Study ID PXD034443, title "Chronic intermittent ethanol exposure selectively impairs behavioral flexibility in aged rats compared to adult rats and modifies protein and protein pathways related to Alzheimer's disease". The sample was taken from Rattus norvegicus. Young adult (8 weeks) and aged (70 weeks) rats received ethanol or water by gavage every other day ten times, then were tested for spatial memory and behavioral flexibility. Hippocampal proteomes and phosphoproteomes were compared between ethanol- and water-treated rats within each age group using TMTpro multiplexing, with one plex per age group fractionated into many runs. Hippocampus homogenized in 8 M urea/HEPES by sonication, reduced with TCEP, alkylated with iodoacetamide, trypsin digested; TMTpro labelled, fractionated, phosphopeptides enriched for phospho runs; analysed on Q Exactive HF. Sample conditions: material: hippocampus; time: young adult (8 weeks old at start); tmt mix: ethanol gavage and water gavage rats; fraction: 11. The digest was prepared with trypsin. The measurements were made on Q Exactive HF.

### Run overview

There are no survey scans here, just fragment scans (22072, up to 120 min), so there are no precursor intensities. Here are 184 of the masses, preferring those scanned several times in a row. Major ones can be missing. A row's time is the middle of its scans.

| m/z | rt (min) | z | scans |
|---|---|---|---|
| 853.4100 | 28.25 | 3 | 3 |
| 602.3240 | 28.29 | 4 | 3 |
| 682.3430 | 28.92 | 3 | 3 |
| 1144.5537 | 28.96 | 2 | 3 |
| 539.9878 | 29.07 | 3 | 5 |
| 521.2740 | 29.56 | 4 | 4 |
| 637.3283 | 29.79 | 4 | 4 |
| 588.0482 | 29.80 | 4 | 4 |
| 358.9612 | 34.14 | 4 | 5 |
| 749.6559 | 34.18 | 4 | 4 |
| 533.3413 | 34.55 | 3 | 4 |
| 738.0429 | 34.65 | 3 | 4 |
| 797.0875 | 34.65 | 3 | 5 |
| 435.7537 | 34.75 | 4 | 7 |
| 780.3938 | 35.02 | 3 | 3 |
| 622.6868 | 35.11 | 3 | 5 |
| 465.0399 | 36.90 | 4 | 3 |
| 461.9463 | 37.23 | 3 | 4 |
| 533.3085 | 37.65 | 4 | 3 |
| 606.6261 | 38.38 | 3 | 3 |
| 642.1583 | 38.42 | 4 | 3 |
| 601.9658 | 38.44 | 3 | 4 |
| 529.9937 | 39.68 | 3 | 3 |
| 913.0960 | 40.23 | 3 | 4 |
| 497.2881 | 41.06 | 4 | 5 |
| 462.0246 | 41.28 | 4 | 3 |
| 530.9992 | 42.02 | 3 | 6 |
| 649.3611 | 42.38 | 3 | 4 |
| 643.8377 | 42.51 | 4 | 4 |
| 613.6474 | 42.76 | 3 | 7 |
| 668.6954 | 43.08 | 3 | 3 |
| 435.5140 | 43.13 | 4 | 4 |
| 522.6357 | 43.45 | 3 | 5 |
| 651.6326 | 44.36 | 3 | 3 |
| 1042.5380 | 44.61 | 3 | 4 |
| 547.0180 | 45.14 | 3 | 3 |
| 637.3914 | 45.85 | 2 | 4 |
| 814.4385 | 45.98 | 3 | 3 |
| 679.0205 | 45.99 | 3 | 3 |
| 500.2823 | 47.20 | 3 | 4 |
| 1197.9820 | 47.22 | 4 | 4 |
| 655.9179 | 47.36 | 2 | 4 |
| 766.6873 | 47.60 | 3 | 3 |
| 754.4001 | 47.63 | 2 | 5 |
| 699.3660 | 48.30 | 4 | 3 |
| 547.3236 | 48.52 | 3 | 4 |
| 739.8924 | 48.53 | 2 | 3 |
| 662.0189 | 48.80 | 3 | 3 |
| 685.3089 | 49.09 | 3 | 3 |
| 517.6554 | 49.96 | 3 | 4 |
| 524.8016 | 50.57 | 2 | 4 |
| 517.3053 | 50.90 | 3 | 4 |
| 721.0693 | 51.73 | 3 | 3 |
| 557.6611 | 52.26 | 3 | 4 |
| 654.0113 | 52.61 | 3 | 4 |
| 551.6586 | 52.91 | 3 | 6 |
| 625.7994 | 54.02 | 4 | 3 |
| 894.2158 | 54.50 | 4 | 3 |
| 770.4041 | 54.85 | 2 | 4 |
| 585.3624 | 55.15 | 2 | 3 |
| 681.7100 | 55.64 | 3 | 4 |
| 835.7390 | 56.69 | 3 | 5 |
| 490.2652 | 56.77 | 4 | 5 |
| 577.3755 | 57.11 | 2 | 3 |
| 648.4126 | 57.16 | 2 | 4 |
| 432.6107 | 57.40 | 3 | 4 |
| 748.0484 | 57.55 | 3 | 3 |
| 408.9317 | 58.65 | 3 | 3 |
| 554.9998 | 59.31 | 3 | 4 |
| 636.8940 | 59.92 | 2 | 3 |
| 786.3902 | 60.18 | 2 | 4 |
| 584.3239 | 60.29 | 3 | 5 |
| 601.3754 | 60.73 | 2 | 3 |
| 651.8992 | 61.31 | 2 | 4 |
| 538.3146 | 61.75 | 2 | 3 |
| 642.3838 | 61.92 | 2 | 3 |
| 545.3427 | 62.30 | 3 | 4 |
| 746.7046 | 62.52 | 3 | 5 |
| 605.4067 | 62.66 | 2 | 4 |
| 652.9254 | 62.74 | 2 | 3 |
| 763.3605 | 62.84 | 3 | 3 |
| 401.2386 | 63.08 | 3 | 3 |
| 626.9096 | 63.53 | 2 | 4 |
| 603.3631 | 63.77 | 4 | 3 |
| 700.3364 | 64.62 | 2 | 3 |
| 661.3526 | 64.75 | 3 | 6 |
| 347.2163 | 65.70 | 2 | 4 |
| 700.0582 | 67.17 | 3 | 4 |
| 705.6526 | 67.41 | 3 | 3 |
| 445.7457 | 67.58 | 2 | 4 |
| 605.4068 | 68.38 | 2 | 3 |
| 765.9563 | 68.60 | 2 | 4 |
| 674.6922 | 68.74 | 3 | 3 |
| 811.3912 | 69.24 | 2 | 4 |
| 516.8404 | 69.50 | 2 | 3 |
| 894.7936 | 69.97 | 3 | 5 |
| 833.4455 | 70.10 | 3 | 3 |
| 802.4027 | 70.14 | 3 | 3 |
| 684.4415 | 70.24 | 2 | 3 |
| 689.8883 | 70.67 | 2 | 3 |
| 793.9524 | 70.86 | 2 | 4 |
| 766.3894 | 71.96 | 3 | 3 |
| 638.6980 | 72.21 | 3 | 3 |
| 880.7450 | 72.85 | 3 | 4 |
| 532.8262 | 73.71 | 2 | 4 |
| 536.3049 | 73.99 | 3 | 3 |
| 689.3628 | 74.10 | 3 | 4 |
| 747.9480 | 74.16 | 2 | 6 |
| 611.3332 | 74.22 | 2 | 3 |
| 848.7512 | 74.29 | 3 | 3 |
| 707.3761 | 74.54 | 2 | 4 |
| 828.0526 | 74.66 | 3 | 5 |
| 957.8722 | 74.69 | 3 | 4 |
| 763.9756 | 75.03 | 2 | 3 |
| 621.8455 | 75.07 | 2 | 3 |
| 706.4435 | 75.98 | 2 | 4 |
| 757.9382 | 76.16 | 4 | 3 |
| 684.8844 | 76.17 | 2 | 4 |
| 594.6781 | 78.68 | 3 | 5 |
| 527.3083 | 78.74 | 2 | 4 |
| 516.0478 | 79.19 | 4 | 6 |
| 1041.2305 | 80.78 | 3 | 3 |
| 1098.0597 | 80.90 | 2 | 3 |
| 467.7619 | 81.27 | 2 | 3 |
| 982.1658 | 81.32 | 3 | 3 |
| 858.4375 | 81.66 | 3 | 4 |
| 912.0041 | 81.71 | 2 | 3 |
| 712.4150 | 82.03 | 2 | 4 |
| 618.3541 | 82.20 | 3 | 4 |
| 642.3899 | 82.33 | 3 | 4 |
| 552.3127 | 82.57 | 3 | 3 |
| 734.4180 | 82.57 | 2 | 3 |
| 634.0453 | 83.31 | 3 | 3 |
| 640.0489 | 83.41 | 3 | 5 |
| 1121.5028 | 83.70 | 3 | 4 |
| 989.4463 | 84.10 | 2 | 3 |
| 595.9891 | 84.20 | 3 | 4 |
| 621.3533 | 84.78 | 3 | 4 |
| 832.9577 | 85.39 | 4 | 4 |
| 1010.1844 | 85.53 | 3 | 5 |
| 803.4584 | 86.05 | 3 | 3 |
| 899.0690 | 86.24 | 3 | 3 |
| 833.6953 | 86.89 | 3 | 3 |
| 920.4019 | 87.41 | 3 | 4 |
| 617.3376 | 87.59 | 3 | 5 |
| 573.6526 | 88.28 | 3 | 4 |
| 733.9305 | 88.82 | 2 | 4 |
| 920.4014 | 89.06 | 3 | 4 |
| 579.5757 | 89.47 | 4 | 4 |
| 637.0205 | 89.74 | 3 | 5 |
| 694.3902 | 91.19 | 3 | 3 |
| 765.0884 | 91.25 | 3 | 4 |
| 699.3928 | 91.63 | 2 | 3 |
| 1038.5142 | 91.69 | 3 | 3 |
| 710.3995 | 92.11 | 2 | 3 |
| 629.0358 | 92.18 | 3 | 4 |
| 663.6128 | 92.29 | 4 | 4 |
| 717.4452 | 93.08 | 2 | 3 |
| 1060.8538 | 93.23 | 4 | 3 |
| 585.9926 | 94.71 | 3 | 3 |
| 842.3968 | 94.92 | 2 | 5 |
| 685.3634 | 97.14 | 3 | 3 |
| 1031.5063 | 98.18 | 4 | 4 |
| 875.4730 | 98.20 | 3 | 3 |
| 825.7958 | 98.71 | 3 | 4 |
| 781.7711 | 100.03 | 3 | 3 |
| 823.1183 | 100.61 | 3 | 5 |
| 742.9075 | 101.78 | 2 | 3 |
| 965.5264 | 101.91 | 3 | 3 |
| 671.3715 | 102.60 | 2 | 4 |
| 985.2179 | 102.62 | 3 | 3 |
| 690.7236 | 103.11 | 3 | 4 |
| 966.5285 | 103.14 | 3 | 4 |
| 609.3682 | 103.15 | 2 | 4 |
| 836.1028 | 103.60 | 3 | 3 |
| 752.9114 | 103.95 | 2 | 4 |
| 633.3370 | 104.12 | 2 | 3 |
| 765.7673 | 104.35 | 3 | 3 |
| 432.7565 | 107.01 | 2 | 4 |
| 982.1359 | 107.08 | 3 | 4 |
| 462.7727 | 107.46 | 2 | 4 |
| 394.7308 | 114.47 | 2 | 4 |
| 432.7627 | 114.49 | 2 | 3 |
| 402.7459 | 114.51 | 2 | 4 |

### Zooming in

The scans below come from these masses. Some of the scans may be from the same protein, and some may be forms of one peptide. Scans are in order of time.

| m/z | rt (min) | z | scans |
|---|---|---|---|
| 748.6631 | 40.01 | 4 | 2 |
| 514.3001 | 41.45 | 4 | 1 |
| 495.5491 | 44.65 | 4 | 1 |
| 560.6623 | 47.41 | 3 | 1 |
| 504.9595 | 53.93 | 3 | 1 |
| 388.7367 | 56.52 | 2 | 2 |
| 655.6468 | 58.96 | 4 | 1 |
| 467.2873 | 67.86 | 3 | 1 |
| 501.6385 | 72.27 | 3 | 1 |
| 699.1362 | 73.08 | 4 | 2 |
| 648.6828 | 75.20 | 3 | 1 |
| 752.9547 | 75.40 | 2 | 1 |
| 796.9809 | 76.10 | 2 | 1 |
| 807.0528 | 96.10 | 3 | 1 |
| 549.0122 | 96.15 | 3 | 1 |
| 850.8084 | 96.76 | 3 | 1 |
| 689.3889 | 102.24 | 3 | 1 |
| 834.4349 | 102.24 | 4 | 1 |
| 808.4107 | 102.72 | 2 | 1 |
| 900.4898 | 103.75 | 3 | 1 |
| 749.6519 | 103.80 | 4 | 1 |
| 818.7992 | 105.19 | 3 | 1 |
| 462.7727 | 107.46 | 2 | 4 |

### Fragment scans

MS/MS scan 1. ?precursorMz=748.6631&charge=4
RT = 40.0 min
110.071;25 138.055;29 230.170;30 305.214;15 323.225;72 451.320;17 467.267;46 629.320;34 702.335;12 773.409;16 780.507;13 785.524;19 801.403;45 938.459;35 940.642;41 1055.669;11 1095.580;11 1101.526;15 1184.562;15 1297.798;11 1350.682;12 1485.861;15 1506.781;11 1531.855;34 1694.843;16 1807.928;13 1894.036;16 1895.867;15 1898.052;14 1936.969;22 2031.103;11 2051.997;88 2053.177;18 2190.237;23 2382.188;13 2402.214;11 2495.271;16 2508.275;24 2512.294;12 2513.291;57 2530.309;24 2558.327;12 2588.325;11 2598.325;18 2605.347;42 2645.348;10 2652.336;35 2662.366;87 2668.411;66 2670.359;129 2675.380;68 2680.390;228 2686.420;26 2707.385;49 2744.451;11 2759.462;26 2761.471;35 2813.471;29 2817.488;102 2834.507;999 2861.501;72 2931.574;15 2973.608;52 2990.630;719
Leading candidate: (+304.21)-RGQTC(+57.02)VVHYTGMLEDGK(+304.21)K(+304.21)
Confidence: 0.90
From: Peptidyl-prolyl cis-trans isomerase FKBP1A (Fkbp1a, Q62658)
Peaks accounted for: {"y(1)": 451.320, "y(3)": 940.642, "y(4)": 1055.669, "y(6)": 1297.798, "y(8)": 1485.861, "b(10)": 1506.781, "b(12)": 1694.843, "b(13)": 1807.928, "b(14)": 1936.969, "b(15)": 2051.997, "imm(H)": 110.071, "cleaved tag": 305.214}

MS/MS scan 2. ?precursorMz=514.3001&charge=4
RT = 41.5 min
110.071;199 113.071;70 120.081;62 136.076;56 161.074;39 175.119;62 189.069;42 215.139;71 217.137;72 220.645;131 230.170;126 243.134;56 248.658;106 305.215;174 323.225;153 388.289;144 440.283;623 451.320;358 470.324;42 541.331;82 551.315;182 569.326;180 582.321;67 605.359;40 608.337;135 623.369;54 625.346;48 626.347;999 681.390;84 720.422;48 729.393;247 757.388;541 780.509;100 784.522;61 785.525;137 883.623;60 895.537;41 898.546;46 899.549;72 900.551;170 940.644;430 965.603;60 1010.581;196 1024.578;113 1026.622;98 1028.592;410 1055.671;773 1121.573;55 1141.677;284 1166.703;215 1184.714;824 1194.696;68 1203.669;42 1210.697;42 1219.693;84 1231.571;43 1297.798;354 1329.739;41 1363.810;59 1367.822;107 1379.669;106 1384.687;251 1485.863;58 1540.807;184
Compared with scan 1, this peptide measures about 937.45 Da lighter. The peaks in common include that scan's y(1), y(3), y(4), y(6) and y(8). Shifted by that mass: that scan's b(10) to 569.326 (b(2) here), b(12) to 757.388 (b(4) here).
Leading candidate: (+304.21)-YTGMLEDGK(+304.21)K(+304.21)
Confidence: 0.99
From: Peptidyl-prolyl cis-trans isomerase FKBP1A (Fkbp1a, Q62658)
Peaks accounted for: {"y(1)": 451.320, "y(2)": 883.623, "y(3)": 940.644, "y(4)": 1055.671, "y(5)": 1184.714, "y(6)": 1297.798, "y(8)": 1485.863, "b(2)": 569.326, "b(3)": 626.347, "b(4)": 757.388, "y(5)-H2O": 1166.703, "b(2)-H2O": 551.315, "b(3)-H2O": 608.337, "a(1)": 440.283, "a(2)": 541.331, "a(4)": 729.393, "GM-CO internal": 161.074, "GM internal": 189.069, "LE-CO internal": 215.139, "LE internal": 243.134, "DGK(+304.21) internal": 605.359, "imm(Y)": 136.076, "cleaved tag": 305.215}

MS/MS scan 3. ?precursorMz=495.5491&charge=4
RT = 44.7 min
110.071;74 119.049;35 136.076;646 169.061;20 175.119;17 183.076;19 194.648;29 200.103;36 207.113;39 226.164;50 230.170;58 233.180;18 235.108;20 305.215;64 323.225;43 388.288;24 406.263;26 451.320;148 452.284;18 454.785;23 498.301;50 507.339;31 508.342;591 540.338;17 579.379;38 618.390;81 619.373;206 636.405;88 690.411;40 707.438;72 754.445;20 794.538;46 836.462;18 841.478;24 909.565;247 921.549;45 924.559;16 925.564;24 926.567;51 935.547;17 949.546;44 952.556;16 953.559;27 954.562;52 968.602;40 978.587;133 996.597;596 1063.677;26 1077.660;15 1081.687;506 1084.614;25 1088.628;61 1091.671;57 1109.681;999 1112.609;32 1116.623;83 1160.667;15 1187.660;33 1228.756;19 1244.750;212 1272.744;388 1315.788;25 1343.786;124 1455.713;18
Leading candidate: (+304.21)-GK(+304.21)DSLYAQGK(+304.21)
Confidence: 0.99
From: Large ribosomal subunit protein eL42 (Rpl36a, P83883)
Peaks accounted for: {"y(1)": 451.320, "y(1)++": 226.164, "y(2)": 508.342, "y(3)": 636.405, "y(4)": 707.438, "b(2)": 794.538, "b(3)": 909.565, "b(4)": 996.597, "b(5)": 1109.681, "b(6)": 1272.744, "b(7)": 1343.786, "y(3)-H2O": 618.390, "y(3)-NH3": 619.373, "y(4)-NH3": 690.411, "b(4)-H2O": 978.587, "b(5)-H2O": 1091.671, "a(4)": 968.602, "a(5)": 1081.687, "a(6)": 1244.750, "a(7)": 1315.788, "AQ internal": 200.103, "YA-CO internal": 207.113, "YA internal": 235.108, "imm(Y)": 136.076, "cleaved tag": 305.215}

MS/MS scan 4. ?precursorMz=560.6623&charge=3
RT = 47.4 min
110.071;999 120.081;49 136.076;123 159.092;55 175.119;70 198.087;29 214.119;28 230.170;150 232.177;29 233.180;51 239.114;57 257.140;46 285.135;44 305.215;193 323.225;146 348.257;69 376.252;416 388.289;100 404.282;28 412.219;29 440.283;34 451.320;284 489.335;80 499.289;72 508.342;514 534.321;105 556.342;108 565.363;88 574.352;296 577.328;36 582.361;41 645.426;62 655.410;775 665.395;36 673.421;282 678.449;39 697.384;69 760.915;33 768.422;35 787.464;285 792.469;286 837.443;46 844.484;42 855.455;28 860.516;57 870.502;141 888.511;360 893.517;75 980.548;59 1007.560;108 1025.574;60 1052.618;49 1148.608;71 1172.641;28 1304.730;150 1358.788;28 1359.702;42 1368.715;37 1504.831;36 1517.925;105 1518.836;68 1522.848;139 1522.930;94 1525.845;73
Leading candidate: (+304.21)-APTVNTHFGK(+304.21)
Confidence: 0.99
From: Neuroligin-3 (Nlgn3, Q62889)
Peaks accounted for: {"y(1)": 451.320, "y(2)": 508.342, "y(3)": 655.410, "y(4)": 792.469, "y(5)": 893.517, "y(6)": 1007.560, "y(9)": 1304.730, "b(1)": 376.252, "b(3)": 574.352, "b(4)": 673.421, "b(5)": 787.464, "b(6)": 888.511, "b(7)": 1025.574, "b(8)": 1172.641, "b(3)-H2O": 556.342, "b(6)-H2O": 870.502, "a(1)": 348.257, "a(4)": 645.426, "a(6)": 860.516, "VN internal": 214.119, "TH internal": 239.114, "HF-CO internal": 257.140, "HF internal": 285.135, "PTVN internal": 412.219, "imm(H)": 110.071, "imm(F)": 120.081, "cleaved tag": 305.215}

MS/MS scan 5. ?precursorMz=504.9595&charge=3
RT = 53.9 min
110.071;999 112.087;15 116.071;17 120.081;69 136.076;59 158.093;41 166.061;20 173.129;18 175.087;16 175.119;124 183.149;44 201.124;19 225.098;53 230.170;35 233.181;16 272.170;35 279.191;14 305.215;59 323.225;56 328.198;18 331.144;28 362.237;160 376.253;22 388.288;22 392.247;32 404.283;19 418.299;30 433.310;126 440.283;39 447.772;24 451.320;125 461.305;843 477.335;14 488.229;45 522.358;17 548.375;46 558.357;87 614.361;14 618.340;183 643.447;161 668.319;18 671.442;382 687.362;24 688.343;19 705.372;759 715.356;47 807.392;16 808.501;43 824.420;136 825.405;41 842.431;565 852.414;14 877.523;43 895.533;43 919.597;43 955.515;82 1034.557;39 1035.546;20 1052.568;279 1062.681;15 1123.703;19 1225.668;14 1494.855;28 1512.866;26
Leading candidate: (+304.21)-GVPIHSLC(+57.02)GLR
Confidence: 0.99
From: Serine/threonine-protein kinase 11-interacting protein (Stk11ip, A0A8I6AVQ2)
Peaks accounted for: {"y(1)": 175.119, "y(5)": 618.340, "y(6)": 705.372, "y(7)": 842.431, "y(8)": 955.515, "y(9)": 1052.568, "b(1)": 362.237, "b(2)": 461.305, "b(3)": 558.357, "b(4)": 671.442, "b(5)": 808.501, "b(6)": 895.533, "b(9)": 1225.668, "y(1)-NH3": 158.093, "y(3)-NH3": 328.198, "y(4)-NH3": 488.229, "y(6)-H2O": 687.362, "y(6)-NH3": 688.343, "y(7)-H2O": 824.420, "y(7)-NH3": 825.405, "y(9)-H2O": 1034.557, "y(9)-NH3": 1035.546, "b(6)-H2O": 877.523, "a(2)": 433.310, "a(4)": 643.447, "parent": 1512.866, "SL-CO internal": 173.129, "SL internal": 201.124, "HS internal": 225.098, "LC(+57.02)G internal": 331.144, "imm(H)": 110.071, "imm(R-NH3)": 112.087, "cleaved tag": 305.215}

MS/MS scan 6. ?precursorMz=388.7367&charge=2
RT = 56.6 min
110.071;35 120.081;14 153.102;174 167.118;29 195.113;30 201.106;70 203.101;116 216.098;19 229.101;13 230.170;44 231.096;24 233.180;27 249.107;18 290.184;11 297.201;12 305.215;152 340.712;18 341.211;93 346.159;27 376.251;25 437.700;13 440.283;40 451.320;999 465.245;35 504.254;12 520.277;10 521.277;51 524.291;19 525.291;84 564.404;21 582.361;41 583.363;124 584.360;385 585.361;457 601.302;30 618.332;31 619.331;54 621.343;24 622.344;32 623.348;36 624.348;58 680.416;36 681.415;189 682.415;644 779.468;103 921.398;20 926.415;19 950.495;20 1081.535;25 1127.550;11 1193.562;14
Leading candidate: unknown

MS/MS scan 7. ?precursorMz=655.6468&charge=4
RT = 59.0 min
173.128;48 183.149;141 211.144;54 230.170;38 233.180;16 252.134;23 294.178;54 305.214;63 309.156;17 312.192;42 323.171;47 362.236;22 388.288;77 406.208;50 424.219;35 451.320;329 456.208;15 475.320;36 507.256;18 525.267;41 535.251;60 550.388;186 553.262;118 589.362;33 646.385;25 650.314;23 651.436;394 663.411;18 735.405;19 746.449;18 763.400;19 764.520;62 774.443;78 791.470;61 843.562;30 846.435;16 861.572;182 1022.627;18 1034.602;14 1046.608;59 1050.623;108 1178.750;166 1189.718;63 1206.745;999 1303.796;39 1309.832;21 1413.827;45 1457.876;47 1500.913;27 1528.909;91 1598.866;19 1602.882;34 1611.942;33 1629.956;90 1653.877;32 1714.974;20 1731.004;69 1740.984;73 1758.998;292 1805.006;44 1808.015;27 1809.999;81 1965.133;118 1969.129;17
Leading candidate: (+304.21)-GLNGQK(+304.21)PPGATEPITVK(+304.21)
Confidence: 0.99
From: ELAV-like protein 2 (Elavl2, Q8CH84)
Peaks accounted for: {"y(1)": 451.320, "y(2)": 550.388, "y(3)": 651.436, "y(4)": 764.520, "y(5)": 861.572, "y(11)": 1413.827, "b(1)": 362.236, "b(2)": 475.320, "b(3)": 589.362, "b(4)": 646.385, "b(5)": 774.443, "b(6)": 1206.745, "b(7)": 1303.796, "b(9)": 1457.876, "b(10)": 1528.909, "b(11)": 1629.956, "b(12)": 1758.998, "b(14)": 1969.129, "y(5)-H2O": 843.562, "b(6)-NH3": 1189.718, "b(11)-H2O": 1611.942, "b(12)-H2O": 1740.984, "a(5)": 746.449, "a(6)": 1178.750, "a(10)": 1500.913, "a(12)": 1731.004, "PI-CO internal": 183.149, "PI internal": 211.144, "PPG internal": 252.134, "PIT internal": 312.192, "PPGA internal": 323.171, "PPGAT internal": 424.219, "PGATE internal": 456.208, "PPGATE internal": 553.262, "cleaved tag": 305.214}

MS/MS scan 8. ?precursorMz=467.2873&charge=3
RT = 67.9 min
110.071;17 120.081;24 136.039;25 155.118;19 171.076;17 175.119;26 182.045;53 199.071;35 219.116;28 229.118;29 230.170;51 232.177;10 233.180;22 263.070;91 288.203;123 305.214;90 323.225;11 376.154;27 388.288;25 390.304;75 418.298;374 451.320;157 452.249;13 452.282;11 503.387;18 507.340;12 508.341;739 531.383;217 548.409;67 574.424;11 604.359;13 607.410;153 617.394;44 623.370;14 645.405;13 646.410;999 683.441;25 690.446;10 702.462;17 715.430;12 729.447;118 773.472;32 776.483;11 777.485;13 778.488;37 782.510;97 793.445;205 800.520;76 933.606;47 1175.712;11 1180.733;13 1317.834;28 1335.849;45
Leading candidate: (+304.21)-LLDM(+15.99)VGK(+304.21)
Confidence: 0.99
From: GTP-binding protein Rheb (Rheb, Q62639)
Peaks accounted for: {"y(1)": 451.320, "y(2)": 508.341, "y(3)": 607.410, "b(1)": 418.298, "b(2)": 531.383, "b(3)": 646.410, "b(4)": 793.445, "y(4)-CH4SO": 690.446, "b(4)-CH4SO": 729.447, "a(1)": 390.304, "a(2)": 503.387, "LD internal": 229.118, "DM(+15.99) internal": 263.070, "LDM(+15.99) internal": 376.154, "cleaved tag": 305.214}

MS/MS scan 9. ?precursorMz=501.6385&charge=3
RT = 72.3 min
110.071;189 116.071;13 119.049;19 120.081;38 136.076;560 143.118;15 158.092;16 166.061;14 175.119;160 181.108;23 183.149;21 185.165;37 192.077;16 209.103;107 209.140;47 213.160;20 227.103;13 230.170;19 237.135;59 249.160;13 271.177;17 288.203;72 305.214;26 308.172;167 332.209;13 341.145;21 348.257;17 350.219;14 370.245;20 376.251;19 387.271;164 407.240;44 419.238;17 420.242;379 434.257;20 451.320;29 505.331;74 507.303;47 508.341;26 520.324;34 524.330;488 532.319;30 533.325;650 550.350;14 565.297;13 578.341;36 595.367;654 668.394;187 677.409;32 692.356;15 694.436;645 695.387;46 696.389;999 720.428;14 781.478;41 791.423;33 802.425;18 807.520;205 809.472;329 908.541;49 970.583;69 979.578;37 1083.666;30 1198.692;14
Leading candidate: (+304.21)-DLYIVAHVIR
Confidence: 0.99
From: Dedicator of cyto-kinesis 3 (Dock3, F1M4N6)
Peaks accounted for: {"y(1)": 175.119, "y(2)": 288.203, "y(3)": 387.271, "y(4)": 524.330, "y(5)": 595.367, "y(6)": 694.436, "y(7)": 807.520, "y(8)": 970.583, "y(9)": 1083.666, "b(1)": 420.242, "b(2)": 533.325, "b(3)": 696.389, "b(4)": 809.472, "b(5)": 908.541, "b(6)": 979.578, "y(1)-NH3": 158.092, "y(2)-NH3": 271.177, "y(3)-NH3": 370.245, "y(4)-NH3": 507.303, "y(5)-NH3": 578.341, "y(6)-NH3": 677.409, "a(2)": 505.331, "a(3)": 668.394, "a(4)": 781.478, "AH-CO internal": 181.108, "IV-CO internal": 185.165, "AH internal": 209.103, "HV-CO internal": 209.140, "IV internal": 213.160, "HV internal": 237.135, "VAH internal": 308.172, "HVI internal": 350.219, "VAHV internal": 407.240, "imm(H)": 110.071, "imm(Y)": 136.076, "cleaved tag": 305.214}

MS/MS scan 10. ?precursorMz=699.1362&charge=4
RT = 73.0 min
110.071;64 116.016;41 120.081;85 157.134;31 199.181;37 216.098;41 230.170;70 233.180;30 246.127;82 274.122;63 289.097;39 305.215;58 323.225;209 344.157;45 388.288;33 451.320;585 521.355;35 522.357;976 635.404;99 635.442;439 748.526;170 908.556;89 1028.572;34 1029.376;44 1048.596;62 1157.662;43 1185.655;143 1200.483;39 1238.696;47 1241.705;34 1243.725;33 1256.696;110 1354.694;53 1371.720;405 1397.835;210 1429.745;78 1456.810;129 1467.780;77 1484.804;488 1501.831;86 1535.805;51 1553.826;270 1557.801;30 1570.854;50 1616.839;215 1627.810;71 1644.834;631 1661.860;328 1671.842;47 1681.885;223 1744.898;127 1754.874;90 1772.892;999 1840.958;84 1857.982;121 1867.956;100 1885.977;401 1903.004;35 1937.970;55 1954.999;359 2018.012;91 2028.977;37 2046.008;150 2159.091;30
Leading candidate: (+304.21)-TNQLTSVHADLC(+57.02)QLC(+57.02)LLAK(+304.21)
Confidence: 0.99
From: COP9 signalosome complex subunit 3 (Cops3, Q68FW9)
Peaks accounted for: {"y(1)": 451.320, "y(2)": 522.357, "y(3)": 635.442, "y(4)": 748.526, "y(5)": 908.556, "b(7)": 1048.596, "b(8)": 1185.655, "b(9)": 1256.696, "b(10)": 1371.720, "b(11)": 1484.804, "b(12)": 1644.834, "b(13)": 1772.892, "b(14)": 1885.977, "b(15)": 2046.008, "b(16)": 2159.091, "b(10)-NH3": 1354.694, "b(11)-NH3": 1467.780, "b(12)-NH3": 1627.810, "b(13)-H2O": 1754.874, "b(14)-H2O": 1867.956, "b(15)-NH3": 2028.977, "a(8)": 1157.662, "a(11)": 1456.810, "a(12)": 1616.839, "a(13)": 1744.898, "a(14)": 1857.982, "a(15)": 2018.012, "LC(+57.02)-CO internal": 246.127, "LC(+57.02) internal": 274.122, "C(+57.02)Q internal": 289.097, "imm(H)": 110.071, "cleaved tag": 305.215}

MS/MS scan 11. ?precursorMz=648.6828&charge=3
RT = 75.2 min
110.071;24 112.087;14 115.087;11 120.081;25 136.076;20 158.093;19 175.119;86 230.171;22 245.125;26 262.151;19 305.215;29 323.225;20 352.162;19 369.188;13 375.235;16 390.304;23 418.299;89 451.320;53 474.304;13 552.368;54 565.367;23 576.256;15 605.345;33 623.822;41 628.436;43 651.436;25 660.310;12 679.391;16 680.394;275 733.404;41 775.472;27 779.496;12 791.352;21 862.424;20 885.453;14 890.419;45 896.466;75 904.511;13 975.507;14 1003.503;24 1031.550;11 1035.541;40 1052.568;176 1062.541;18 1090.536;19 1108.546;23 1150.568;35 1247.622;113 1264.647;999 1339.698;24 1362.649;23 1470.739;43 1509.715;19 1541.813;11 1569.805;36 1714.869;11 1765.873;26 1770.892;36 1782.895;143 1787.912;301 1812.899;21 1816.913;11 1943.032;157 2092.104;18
Leading candidate: (+304.21)-IFDPDRYQMVISR
Confidence: 0.99
From: RCG25289 (Epm2aip1, A6I3J2)
Peaks accounted for: {"y(1)": 175.119, "y(2)": 262.151, "y(3)": 375.235, "y(4)": 474.304, "y(5)": 605.345, "y(6)": 733.404, "y(7)": 896.466, "y(8)": 1052.568, "y(10)": 1264.647, "b(1)": 418.299, "b(2)": 565.367, "b(3)": 680.394, "b(8)": 1339.698, "b(9)": 1470.739, "b(10)": 1569.805, "y(1)-NH3": 158.093, "y(2)-NH3": 245.125, "y(8)-NH3": 1035.541, "y(9)-NH3": 1150.568, "y(10)-NH3": 1247.622, "y(10)-H2O++": 623.822, "y(11)-NH3": 1362.649, "y(12)-NH3": 1509.715, "b(6)-NH3": 1031.550, "a(1)": 390.304, "a(10)": 1541.813, "PDR internal": 369.188, "PDRYQ internal": 660.310, "PDRYQM internal": 791.352, "imm(R-NH3)": 112.087, "imm(F)": 120.081, "imm(Y)": 136.076, "cleaved tag": 305.215}

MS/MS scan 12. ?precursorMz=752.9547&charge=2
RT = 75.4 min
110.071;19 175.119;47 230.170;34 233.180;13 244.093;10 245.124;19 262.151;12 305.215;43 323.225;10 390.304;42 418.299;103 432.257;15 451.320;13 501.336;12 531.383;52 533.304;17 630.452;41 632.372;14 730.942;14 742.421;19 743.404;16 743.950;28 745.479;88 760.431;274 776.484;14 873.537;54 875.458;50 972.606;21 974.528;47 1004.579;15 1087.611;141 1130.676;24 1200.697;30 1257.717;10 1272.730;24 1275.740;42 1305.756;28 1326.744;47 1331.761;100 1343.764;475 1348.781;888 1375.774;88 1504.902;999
Leading candidate: (+304.21)-ILVDQVTGISR
Confidence: 0.99
From: ELAV-like protein 2 (Elavl2, Q8CH84)
Peaks accounted for: {"y(1)": 175.119, "y(2)": 262.151, "y(4)": 432.257, "y(5)": 533.304, "y(6)": 632.372, "y(7)": 760.431, "y(8)": 875.458, "y(9)": 974.528, "y(10)": 1087.611, "b(1)": 418.299, "b(2)": 531.383, "b(3)": 630.452, "b(4)": 745.479, "b(5)": 873.537, "b(6)": 972.606, "b(8)": 1130.676, "y(2)-NH3": 245.124, "y(7)-H2O": 742.421, "y(7)-NH3": 743.404, "a(1)": 390.304, "parent-H2O++": 743.950, "parent": 1504.902, "cleaved tag": 305.215}

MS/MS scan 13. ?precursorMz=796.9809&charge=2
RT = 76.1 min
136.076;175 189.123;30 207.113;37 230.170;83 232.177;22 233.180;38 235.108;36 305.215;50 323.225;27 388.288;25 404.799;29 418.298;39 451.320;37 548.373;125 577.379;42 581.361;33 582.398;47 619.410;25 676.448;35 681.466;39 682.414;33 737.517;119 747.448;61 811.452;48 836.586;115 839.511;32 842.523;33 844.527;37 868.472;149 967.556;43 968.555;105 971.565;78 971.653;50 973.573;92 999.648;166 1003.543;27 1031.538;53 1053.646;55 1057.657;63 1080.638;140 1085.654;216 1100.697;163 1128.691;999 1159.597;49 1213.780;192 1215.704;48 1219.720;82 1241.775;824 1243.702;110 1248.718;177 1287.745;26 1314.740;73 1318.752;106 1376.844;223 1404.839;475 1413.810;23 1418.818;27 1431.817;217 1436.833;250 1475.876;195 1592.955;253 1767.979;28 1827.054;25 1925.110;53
Leading candidate: (+304.21)-K(+304.21)VYELYAV
Confidence: 0.99
From: Transmembrane protein 11, mitochondrial (Tmem11, B0BN86)
Peaks accounted for: {"y(2)": 189.123, "b(1)": 737.517, "b(2)": 836.586, "b(3)": 999.648, "b(4)": 1128.691, "b(5)": 1241.775, "b(6)": 1404.839, "b(7)": 1475.876, "a(3)": 971.653, "a(4)": 1100.697, "a(5)": 1213.780, "a(6)": 1376.844, "parent": 1592.955, "YA-CO internal": 207.113, "YA internal": 235.108, "imm(Y)": 136.076, "cleaved tag": 305.215}

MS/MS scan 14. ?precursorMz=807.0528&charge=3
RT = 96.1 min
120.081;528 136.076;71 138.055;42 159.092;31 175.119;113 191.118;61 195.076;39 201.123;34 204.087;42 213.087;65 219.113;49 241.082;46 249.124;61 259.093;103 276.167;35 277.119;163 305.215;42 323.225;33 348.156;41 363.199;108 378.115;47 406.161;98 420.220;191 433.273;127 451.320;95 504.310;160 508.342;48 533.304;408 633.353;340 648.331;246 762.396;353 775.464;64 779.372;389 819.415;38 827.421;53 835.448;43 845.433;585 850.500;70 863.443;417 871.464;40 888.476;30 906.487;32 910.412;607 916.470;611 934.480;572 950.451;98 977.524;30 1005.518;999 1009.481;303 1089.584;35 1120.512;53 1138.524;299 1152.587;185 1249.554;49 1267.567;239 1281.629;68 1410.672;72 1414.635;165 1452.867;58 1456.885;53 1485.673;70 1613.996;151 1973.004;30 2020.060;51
Leading candidate: (+304.21)-QAEETAAFEEVMMDIGSTR
Confidence: 0.99
From: CREB-regulated transcription coactivator 2 (Crtc2, Q3LRZ1)
Peaks accounted for: {"y(1)": 175.119, "y(2)": 276.167, "y(3)": 363.199, "y(4)": 420.220, "y(5)": 533.304, "y(6)": 648.331, "y(7)": 779.372, "y(8)": 910.412, "y(9)": 1009.481, "y(10)": 1138.524, "y(11)": 1267.567, "y(12)": 1414.635, "y(13)": 1485.673, "b(1)": 433.273, "b(2)": 504.310, "b(3)": 633.353, "b(4)": 762.396, "b(5)": 863.443, "b(6)": 934.480, "b(7)": 1005.518, "b(8)": 1152.587, "b(9)": 1281.629, "b(10)": 1410.672, "y(10)-H2O": 1120.512, "y(11)-H2O": 1249.554, "b(5)-H2O": 845.433, "b(6)-H2O": 916.470, "a(5)": 835.448, "a(6)": 906.487, "a(7)": 977.524, "AF-CO internal": 191.118, "AF internal": 219.113, "EE-H2O internal": 241.082, "FE-CO internal": 249.124, "EE internal": 259.093, "FE internal": 277.119, "AFE internal": 348.156, "MMD internal": 378.115, "FEE internal": 406.161, "imm(F)": 120.081, "cleaved tag": 305.215}

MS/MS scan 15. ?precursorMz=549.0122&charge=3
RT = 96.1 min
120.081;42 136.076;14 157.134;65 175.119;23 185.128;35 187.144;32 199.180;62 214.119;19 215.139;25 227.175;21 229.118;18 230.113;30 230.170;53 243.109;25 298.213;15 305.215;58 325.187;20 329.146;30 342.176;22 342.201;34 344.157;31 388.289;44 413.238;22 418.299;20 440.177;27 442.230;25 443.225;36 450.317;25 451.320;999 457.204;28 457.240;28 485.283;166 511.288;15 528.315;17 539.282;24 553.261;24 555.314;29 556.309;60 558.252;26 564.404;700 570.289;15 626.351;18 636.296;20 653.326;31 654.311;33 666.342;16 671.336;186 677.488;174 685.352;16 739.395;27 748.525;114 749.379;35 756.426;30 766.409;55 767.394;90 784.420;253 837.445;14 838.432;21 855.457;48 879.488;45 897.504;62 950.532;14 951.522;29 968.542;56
Leading candidate: LTQNVDLLALLK(+304.21)
Confidence: 0.99
From: Dedicator of cyto-kinesis 3 (Dock3, F1M4N6)
Peaks accounted for: {"y(1)": 451.320, "y(2)": 564.404, "y(3)": 677.488, "y(4)": 748.525, "b(2)": 215.139, "b(4)": 457.240, "b(5)": 556.309, "b(6)": 671.336, "b(7)": 784.420, "b(8)": 897.504, "b(9)": 968.542, "b(3)-H2O": 325.187, "b(5)-NH3": 539.282, "b(6)-H2O": 653.326, "b(6)-NH3": 654.311, "b(7)-H2O": 766.409, "b(7)-NH3": 767.394, "b(8)-H2O": 879.488, "b(9)-H2O": 950.532, "b(9)-NH3": 951.522, "a(2)": 187.144, "a(5)": 528.315, "a(7)": 756.426, "LA-CO internal": 157.134, "LA internal": 185.128, "LL-CO internal": 199.180, "NV internal": 214.119, "LL internal": 227.175, "DL internal": 229.118, "TQ internal": 230.113, "QN internal": 243.109, "LLA internal": 298.213, "NVD internal": 329.146, "QNV internal": 342.176, "DLL internal": 342.201, "TQN internal": 344.157, "DLLA internal": 413.238, "NVDL internal": 442.230, "TQNV internal": 443.225, "QNVD internal": 457.204, "cleaved tag": 305.215}

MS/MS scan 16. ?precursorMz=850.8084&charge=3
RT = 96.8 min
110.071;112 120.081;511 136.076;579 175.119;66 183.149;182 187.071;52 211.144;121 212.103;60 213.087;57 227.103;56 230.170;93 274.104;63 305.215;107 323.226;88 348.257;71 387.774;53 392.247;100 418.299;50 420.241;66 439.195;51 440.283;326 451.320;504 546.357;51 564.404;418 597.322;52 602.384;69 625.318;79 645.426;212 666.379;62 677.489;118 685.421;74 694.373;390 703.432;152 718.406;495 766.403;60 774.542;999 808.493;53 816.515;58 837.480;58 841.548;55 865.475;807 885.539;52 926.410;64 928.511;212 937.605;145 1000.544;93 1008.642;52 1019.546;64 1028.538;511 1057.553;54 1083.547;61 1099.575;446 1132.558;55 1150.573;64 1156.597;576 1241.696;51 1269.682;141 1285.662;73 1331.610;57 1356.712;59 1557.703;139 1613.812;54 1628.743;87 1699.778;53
Leading candidate: (+304.21)-DLGQFYAGLSGEAYPIIK(+304.21)
Confidence: 0.99
From: RCG25289 (Epm2aip1, A6I3J2)
Peaks accounted for: {"y(1)": 451.320, "y(2)": 564.404, "y(3)": 677.489, "y(4)": 774.542, "y(4)++": 387.774, "y(5)": 937.605, "y(6)": 1008.642, "b(1)": 420.241, "b(4)": 718.406, "b(5)": 865.475, "b(6)": 1028.538, "b(7)": 1099.575, "b(8)": 1156.597, "b(9)": 1269.682, "b(10)": 1356.712, "b(13)": 1613.812, "y(16)-H2O++": 1000.544, "a(1)": 392.247, "a(5)": 837.480, "PI-CO internal": 183.149, "GE internal": 187.071, "PI internal": 211.144, "SGE internal": 274.104, "QFY internal": 439.195, "imm(F)": 120.081, "imm(Y)": 136.076, "cleaved tag": 305.215}

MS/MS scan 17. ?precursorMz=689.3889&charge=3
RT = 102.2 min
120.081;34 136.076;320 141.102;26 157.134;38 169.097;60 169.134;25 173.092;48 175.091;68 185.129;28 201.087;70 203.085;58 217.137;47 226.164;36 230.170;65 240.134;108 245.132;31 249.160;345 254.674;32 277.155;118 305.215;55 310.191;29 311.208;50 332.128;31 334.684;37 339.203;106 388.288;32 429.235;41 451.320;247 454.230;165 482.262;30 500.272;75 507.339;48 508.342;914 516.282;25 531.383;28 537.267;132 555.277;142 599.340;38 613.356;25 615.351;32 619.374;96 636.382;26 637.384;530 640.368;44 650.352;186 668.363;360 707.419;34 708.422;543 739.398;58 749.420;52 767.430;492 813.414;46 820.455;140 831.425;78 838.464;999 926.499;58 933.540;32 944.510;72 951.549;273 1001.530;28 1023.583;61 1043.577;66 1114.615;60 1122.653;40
Leading candidate: LYPAAVDTIVAIMAEGK(+304.21)
Confidence: 0.99
From: Malignant T-cell-amplified sequence 1 (Mcts1, Q4G009)
Peaks accounted for: {"y(1)": 451.320, "y(1)++": 226.164, "y(2)": 508.342, "y(2)++": 254.674, "y(3)": 637.384, "y(4)": 708.422, "y(7)": 1023.583, "y(8)": 1122.653, "b(2)": 277.155, "b(5)": 516.282, "b(6)": 615.351, "b(8)": 831.425, "b(9)": 944.510, "b(10)": 1043.577, "b(11)": 1114.615, "y(3)-H2O": 619.374, "y(3)-H2O++": 310.191, "y(12)-NH3++": 767.430, "y(14)-NH3++": 838.464, "b(8)-H2O": 813.414, "b(9)-H2O": 926.499, "a(2)": 249.160, "PA-CO internal": 141.102, "AI-CO internal": 157.134, "PA internal": 169.097, "AE-CO internal": 173.092, "MA-CO internal": 175.091, "AI internal": 185.129, "AE internal": 201.087, "MA internal": 203.085, "IM-CO internal": 217.137, "PAA internal": 240.134, "IM internal": 245.132, "MAE internal": 332.128, "PAAV internal": 339.203, "VDTI internal": 429.235, "PAAVD internal": 454.230, "PAAVDT internal": 555.277, "imm(Y)": 136.076, "cleaved tag": 305.215}

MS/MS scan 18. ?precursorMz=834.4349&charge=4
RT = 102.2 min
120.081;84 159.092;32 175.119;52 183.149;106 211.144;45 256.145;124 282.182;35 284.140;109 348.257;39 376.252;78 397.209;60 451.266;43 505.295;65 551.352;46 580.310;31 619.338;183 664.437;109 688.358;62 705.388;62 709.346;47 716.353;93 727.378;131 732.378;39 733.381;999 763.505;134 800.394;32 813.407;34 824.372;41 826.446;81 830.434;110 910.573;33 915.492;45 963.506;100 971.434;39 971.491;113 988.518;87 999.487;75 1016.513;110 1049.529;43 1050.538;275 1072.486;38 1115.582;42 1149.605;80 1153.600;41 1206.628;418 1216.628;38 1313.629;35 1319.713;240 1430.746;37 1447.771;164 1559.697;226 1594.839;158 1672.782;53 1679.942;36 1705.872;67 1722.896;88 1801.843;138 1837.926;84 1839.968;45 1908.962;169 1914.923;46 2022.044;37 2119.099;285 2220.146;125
Leading candidate: (+304.21)-AENNPWVTPIADQFQLGVSHVFEYIR
Confidence: 0.99
From: Ras suppressor protein 1 (Rsu1, A0A8I5ZQM5)
Peaks accounted for: {"y(1)": 175.119, "y(3)": 451.266, "y(4)": 580.310, "y(5)": 727.378, "y(6)": 826.446, "y(7)": 963.506, "y(8)": 1050.538, "y(9)": 1149.605, "y(10)": 1206.628, "y(11)": 1319.713, "y(12)": 1447.771, "y(13)": 1594.839, "y(14)": 1722.896, "y(15)": 1837.926, "y(16)": 1908.962, "y(17)": 2022.044, "y(18)": 2119.099, "y(19)": 2220.146, "b(1)": 376.252, "b(2)": 505.295, "b(3)": 619.338, "b(4)": 733.381, "b(5)": 830.434, "b(6)": 1016.513, "b(7)": 1115.582, "b(8)": 1216.628, "y(12)-NH3": 1430.746, "y(14)-NH3": 1705.872, "b(4)-NH3": 716.353, "b(5)-NH3": 813.407, "b(6)-NH3": 999.487, "a(1)": 348.257, "a(4)": 705.388, "a(6)": 988.518, "PI-CO internal": 183.149, "PI internal": 211.144, "PW-CO internal": 256.145, "PIA internal": 282.182, "PW internal": 284.140, "PIAD internal": 397.209, "imm(F)": 120.081, "imm(W)": 159.092}

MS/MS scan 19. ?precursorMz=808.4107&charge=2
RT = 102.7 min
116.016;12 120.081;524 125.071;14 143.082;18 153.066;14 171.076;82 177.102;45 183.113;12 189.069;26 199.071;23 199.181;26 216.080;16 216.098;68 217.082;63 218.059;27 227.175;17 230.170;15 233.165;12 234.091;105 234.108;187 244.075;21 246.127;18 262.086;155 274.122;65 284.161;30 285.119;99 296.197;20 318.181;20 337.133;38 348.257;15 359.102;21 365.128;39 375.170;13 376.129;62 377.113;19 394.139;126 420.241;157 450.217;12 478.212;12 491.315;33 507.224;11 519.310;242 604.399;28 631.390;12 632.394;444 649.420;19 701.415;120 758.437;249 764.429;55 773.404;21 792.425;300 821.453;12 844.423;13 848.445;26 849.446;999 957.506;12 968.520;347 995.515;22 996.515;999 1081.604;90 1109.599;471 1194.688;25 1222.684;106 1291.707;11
Leading candidate: (+304.21)-DVLC(+57.02)GFLLC(+57.02)TN
Confidence: 0.99
From: ADAM metallopeptidase domain 22 (Adam22, A0A8I5Y6E8)
Peaks accounted for: {"y(2)": 234.108, "y(3)": 394.139, "y(4)": 507.224, "b(1)": 420.241, "b(2)": 519.310, "b(3)": 632.394, "b(4)": 792.425, "b(5)": 849.446, "b(6)": 996.515, "b(7)": 1109.599, "b(8)": 1222.684, "y(2)-H2O": 216.098, "y(2)-NH3": 217.082, "y(3)-H2O": 376.129, "y(3)-NH3": 377.113, "a(2)": 491.315, "a(3)": 604.399, "a(4)": 764.429, "a(5)": 821.453, "a(6)": 968.520, "a(7)": 1081.604, "a(8)": 1194.688, "LL-CO internal": 199.181, "C(+57.02)G internal": 218.059, "LL internal": 227.175, "C(+57.02)T-CO internal": 234.091, "C(+57.02)T-H2O internal": 244.075, "LC(+57.02)-CO internal": 246.127, "C(+57.02)T internal": 262.086, "LC(+57.02) internal": 274.122, "GFL internal": 318.181, "C(+57.02)GF internal": 365.128, "LC(+57.02)T internal": 375.170, "LC(+57.02)GF internal": 478.212, "imm(F)": 120.081}

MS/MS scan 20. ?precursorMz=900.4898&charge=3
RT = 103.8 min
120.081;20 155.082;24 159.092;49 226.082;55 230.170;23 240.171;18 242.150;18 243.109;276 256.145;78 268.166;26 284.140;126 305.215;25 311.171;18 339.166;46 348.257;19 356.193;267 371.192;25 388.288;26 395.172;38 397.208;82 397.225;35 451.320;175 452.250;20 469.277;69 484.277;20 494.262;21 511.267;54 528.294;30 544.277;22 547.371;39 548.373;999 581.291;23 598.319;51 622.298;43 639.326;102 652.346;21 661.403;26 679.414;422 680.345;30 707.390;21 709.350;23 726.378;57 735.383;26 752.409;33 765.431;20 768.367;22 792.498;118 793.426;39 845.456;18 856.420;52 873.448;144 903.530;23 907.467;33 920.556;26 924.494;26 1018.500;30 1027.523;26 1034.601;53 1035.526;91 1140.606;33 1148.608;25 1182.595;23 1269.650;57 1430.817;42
Leading candidate: NQLLEQFPGIEPWLNQIMPK(+304.21)
Confidence: 0.99
From: Malignant T-cell-amplified sequence 1 (Mcts1, Q4G009)
Peaks accounted for: {"y(1)": 451.320, "y(2)": 548.373, "y(3)": 679.414, "y(4)": 792.498, "y(5)": 920.556, "y(6)": 1034.601, "y(9)": 1430.817, "b(2)": 243.109, "b(3)": 356.193, "b(4)": 469.277, "b(5)": 598.319, "b(6)": 726.378, "b(7)": 873.448, "b(9)": 1027.523, "b(10)": 1140.606, "b(11)": 1269.650, "y(3)-H2O": 661.403, "y(5)-NH3": 903.530, "b(2)-NH3": 226.082, "b(3)-NH3": 339.166, "b(4)-NH3": 452.250, "b(5)-NH3": 581.291, "b(6)-NH3": 709.350, "b(7)-NH3": 856.420, "a(7)": 845.456, "PG internal": 155.082, "QL internal": 242.150, "PW-CO internal": 256.145, "PGI internal": 268.166, "PW internal": 284.140, "LEQ internal": 371.192, "PGIE internal": 397.208, "PWL internal": 397.225, "QLLE internal": 484.277, "PGIEP internal": 494.262, "PWLN internal": 511.267, "PWLNQ internal": 639.326, "PGIEPW internal": 680.345, "PWLNQI internal": 752.409, "imm(F)": 120.081, "imm(W)": 159.092, "cleaved tag": 305.215}

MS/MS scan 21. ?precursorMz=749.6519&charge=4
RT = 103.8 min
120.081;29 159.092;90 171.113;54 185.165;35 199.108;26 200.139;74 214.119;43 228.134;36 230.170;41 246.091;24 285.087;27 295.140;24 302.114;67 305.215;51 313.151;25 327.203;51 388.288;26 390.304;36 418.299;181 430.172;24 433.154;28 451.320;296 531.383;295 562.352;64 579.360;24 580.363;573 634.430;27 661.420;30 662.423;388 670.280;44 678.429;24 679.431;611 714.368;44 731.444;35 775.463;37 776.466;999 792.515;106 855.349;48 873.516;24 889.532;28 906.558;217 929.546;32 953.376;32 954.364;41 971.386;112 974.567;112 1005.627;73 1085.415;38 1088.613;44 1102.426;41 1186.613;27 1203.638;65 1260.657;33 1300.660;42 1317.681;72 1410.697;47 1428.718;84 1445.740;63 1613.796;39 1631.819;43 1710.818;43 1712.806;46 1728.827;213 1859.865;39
Leading candidate: (+304.21)-LLMNPTNDGGQWDMLVNIVEK(+304.21)
Confidence: 0.99
From: Bleomycin hydrolase (Blmh, P70645)
Peaks accounted for: {"y(1)": 451.320, "y(2)": 580.363, "y(3)": 679.431, "y(4)": 792.515, "y(5)": 906.558, "y(6)": 1005.627, "b(1)": 418.299, "b(2)": 531.383, "b(3)": 662.423, "b(4)": 776.466, "b(5)": 873.516, "b(6)": 974.567, "b(7)": 1088.613, "b(8)": 1203.638, "b(9)": 1260.657, "b(10)": 1317.681, "b(11)": 1445.740, "b(12)": 1631.819, "y(2)-H2O": 562.352, "y(3)-H2O": 661.420, "y(5)-NH3": 889.532, "b(8)-NH3": 1186.613, "b(10)-NH3": 1300.660, "b(11)-NH3": 1428.718, "b(12)-H2O": 1613.796, "b(13)-H2O": 1728.827, "b(14)-H2O": 1859.865, "a(1)": 390.304, "a(3)": 634.430, "PT-CO internal": 171.113, "PT internal": 199.108, "NI-CO internal": 200.139, "VN internal": 214.119, "NI internal": 228.134, "MN internal": 246.091, "NPT-H2O internal": 295.140, "WD internal": 302.114, "NPT internal": 313.151, "LVN internal": 327.203, "QWD internal": 430.172, "WDM internal": 433.154, "imm(W)": 159.092, "cleaved tag": 305.215}

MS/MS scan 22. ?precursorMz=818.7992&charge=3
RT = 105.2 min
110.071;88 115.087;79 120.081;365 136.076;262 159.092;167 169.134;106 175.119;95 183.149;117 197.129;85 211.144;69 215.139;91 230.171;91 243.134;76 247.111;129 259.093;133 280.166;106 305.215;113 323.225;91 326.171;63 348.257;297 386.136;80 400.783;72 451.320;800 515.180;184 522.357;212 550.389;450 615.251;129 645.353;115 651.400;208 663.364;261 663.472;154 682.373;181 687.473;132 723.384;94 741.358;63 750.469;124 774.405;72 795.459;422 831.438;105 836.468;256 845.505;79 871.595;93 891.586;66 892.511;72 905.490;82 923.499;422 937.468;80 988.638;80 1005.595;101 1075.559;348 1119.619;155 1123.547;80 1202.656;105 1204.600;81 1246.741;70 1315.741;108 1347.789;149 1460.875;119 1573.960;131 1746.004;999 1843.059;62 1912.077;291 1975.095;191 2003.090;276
Leading candidate: (+304.21)-MTWISPVTLEELVEAK(+304.21)
Confidence: 0.99
From: Aldehyde oxidase 1 (Aox1, Q9Z0U5)
Peaks accounted for: {"y(1)": 451.320, "y(2)": 522.357, "y(3)": 651.400, "y(4)": 750.469, "b(3)": 723.384, "b(4)": 836.468, "b(5)": 923.499, "b(7)": 1119.619, "b(5)-H2O": 905.490, "b(8)-H2O": 1202.656, "b(9)-H2O": 1315.741, "imm(W)": 159.092, "cleaved tag": 305.215}

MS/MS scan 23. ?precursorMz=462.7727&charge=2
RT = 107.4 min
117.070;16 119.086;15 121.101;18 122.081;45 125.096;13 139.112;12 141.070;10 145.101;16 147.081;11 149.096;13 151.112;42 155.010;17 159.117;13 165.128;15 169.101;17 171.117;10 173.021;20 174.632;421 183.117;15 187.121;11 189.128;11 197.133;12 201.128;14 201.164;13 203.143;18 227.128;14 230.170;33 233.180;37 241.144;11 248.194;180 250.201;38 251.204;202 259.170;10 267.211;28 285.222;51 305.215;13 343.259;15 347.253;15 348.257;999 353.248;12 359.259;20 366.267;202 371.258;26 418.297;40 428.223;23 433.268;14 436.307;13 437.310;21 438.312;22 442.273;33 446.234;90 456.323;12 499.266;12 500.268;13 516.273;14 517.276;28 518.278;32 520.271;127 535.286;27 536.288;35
Leading candidate: not identified

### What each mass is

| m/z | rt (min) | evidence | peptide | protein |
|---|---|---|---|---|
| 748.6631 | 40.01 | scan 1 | (+304.21)-RGQTC(+57.02)VVHYTGMLEDGK(+304.21)K(+304.21) | Fkbp1a |
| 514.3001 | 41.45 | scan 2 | (+304.21)-YTGMLEDGK(+304.21)K(+304.21) | Fkbp1a |
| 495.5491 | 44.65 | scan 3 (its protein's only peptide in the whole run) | (+304.21)-GK(+304.21)DSLYAQGK(+304.21) | Rpl36a (rests on one peptide) |
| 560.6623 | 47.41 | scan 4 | (+304.21)-APTVNTHFGK(+304.21) | Nlgn3 |
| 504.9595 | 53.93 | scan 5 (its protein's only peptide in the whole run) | (+304.21)-GVPIHSLC(+57.02)GLR | Stk11ip (rests on one peptide) |
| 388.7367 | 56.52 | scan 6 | unknown | - |
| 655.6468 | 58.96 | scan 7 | (+304.21)-GLNGQK(+304.21)PPGATEPITVK(+304.21) | Elavl2 |
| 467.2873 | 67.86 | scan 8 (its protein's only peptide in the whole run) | (+304.21)-LLDM(+15.99)VGK(+304.21) | Rheb (rests on one peptide) |
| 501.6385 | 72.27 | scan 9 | (+304.21)-DLYIVAHVIR | Dock3 |
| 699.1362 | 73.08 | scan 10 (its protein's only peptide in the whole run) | (+304.21)-TNQLTSVHADLC(+57.02)QLC(+57.02)LLAK(+304.21) | Cops3 (rests on one peptide) |
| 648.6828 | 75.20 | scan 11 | (+304.21)-IFDPDRYQMVISR | Epm2aip1 |
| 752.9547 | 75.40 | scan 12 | (+304.21)-ILVDQVTGISR | Elavl2 |
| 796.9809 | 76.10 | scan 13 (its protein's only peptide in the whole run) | (+304.21)-K(+304.21)VYELYAV | Tmem11 (rests on one peptide) |
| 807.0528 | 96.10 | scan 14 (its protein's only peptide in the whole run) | (+304.21)-QAEETAAFEEVMMDIGSTR | Crtc2 (rests on one peptide) |
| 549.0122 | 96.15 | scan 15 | LTQNVDLLALLK(+304.21) | Dock3 |
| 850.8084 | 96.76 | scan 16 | (+304.21)-DLGQFYAGLSGEAYPIIK(+304.21) | Epm2aip1 |
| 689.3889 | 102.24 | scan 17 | LYPAAVDTIVAIMAEGK(+304.21) | Mcts1 |
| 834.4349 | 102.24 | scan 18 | (+304.21)-AENNPWVTPIADQFQLGVSHVFEYIR | Rsu1 |
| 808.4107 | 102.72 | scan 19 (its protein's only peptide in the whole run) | (+304.21)-DVLC(+57.02)GFLLC(+57.02)TN | Adam22 (rests on one peptide) |
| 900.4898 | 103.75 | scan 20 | NQLLEQFPGIEPWLNQIMPK(+304.21) | Mcts1 |
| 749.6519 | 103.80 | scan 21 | (+304.21)-LLMNPTNDGGQWDMLVNIVEK(+304.21) | Blmh |
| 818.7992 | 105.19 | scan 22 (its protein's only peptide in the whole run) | (+304.21)-MTWISPVTLEELVEAK(+304.21) | Aox1 (rests on one peptide) |
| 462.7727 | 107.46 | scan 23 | unknown | - |

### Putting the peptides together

- Scans 1 and 2: 2 peptides of Peptidyl-prolyl cis-trans isomerase FKBP1A (Fkbp1a, Q62658). These scans cover residues 19-36 of its 108 residues.
- Scans 7 and 12: 2 peptides of ELAV-like protein 2 (Elavl2, Q8CH84). These scans cover residues 156-166 and 185-201 of its 359 residues.
- Scans 9 and 15: 2 peptides of Dedicator of cyto-kinesis 3 (Dock3, F1M4N6). These scans cover residues 286-295 and 603-614 of its 2071 residues.
- Scans 11 and 16: 2 peptides of RCG25289 (Epm2aip1, A6I3J2). These scans cover residues 455-467 and 525-542 of its 640 residues.
- Scans 17 and 20: 2 peptides of Malignant T-cell-amplified sequence 1 (Mcts1, Q4G009). These scans cover residues 28-47 and 124-140 of its 182 residues.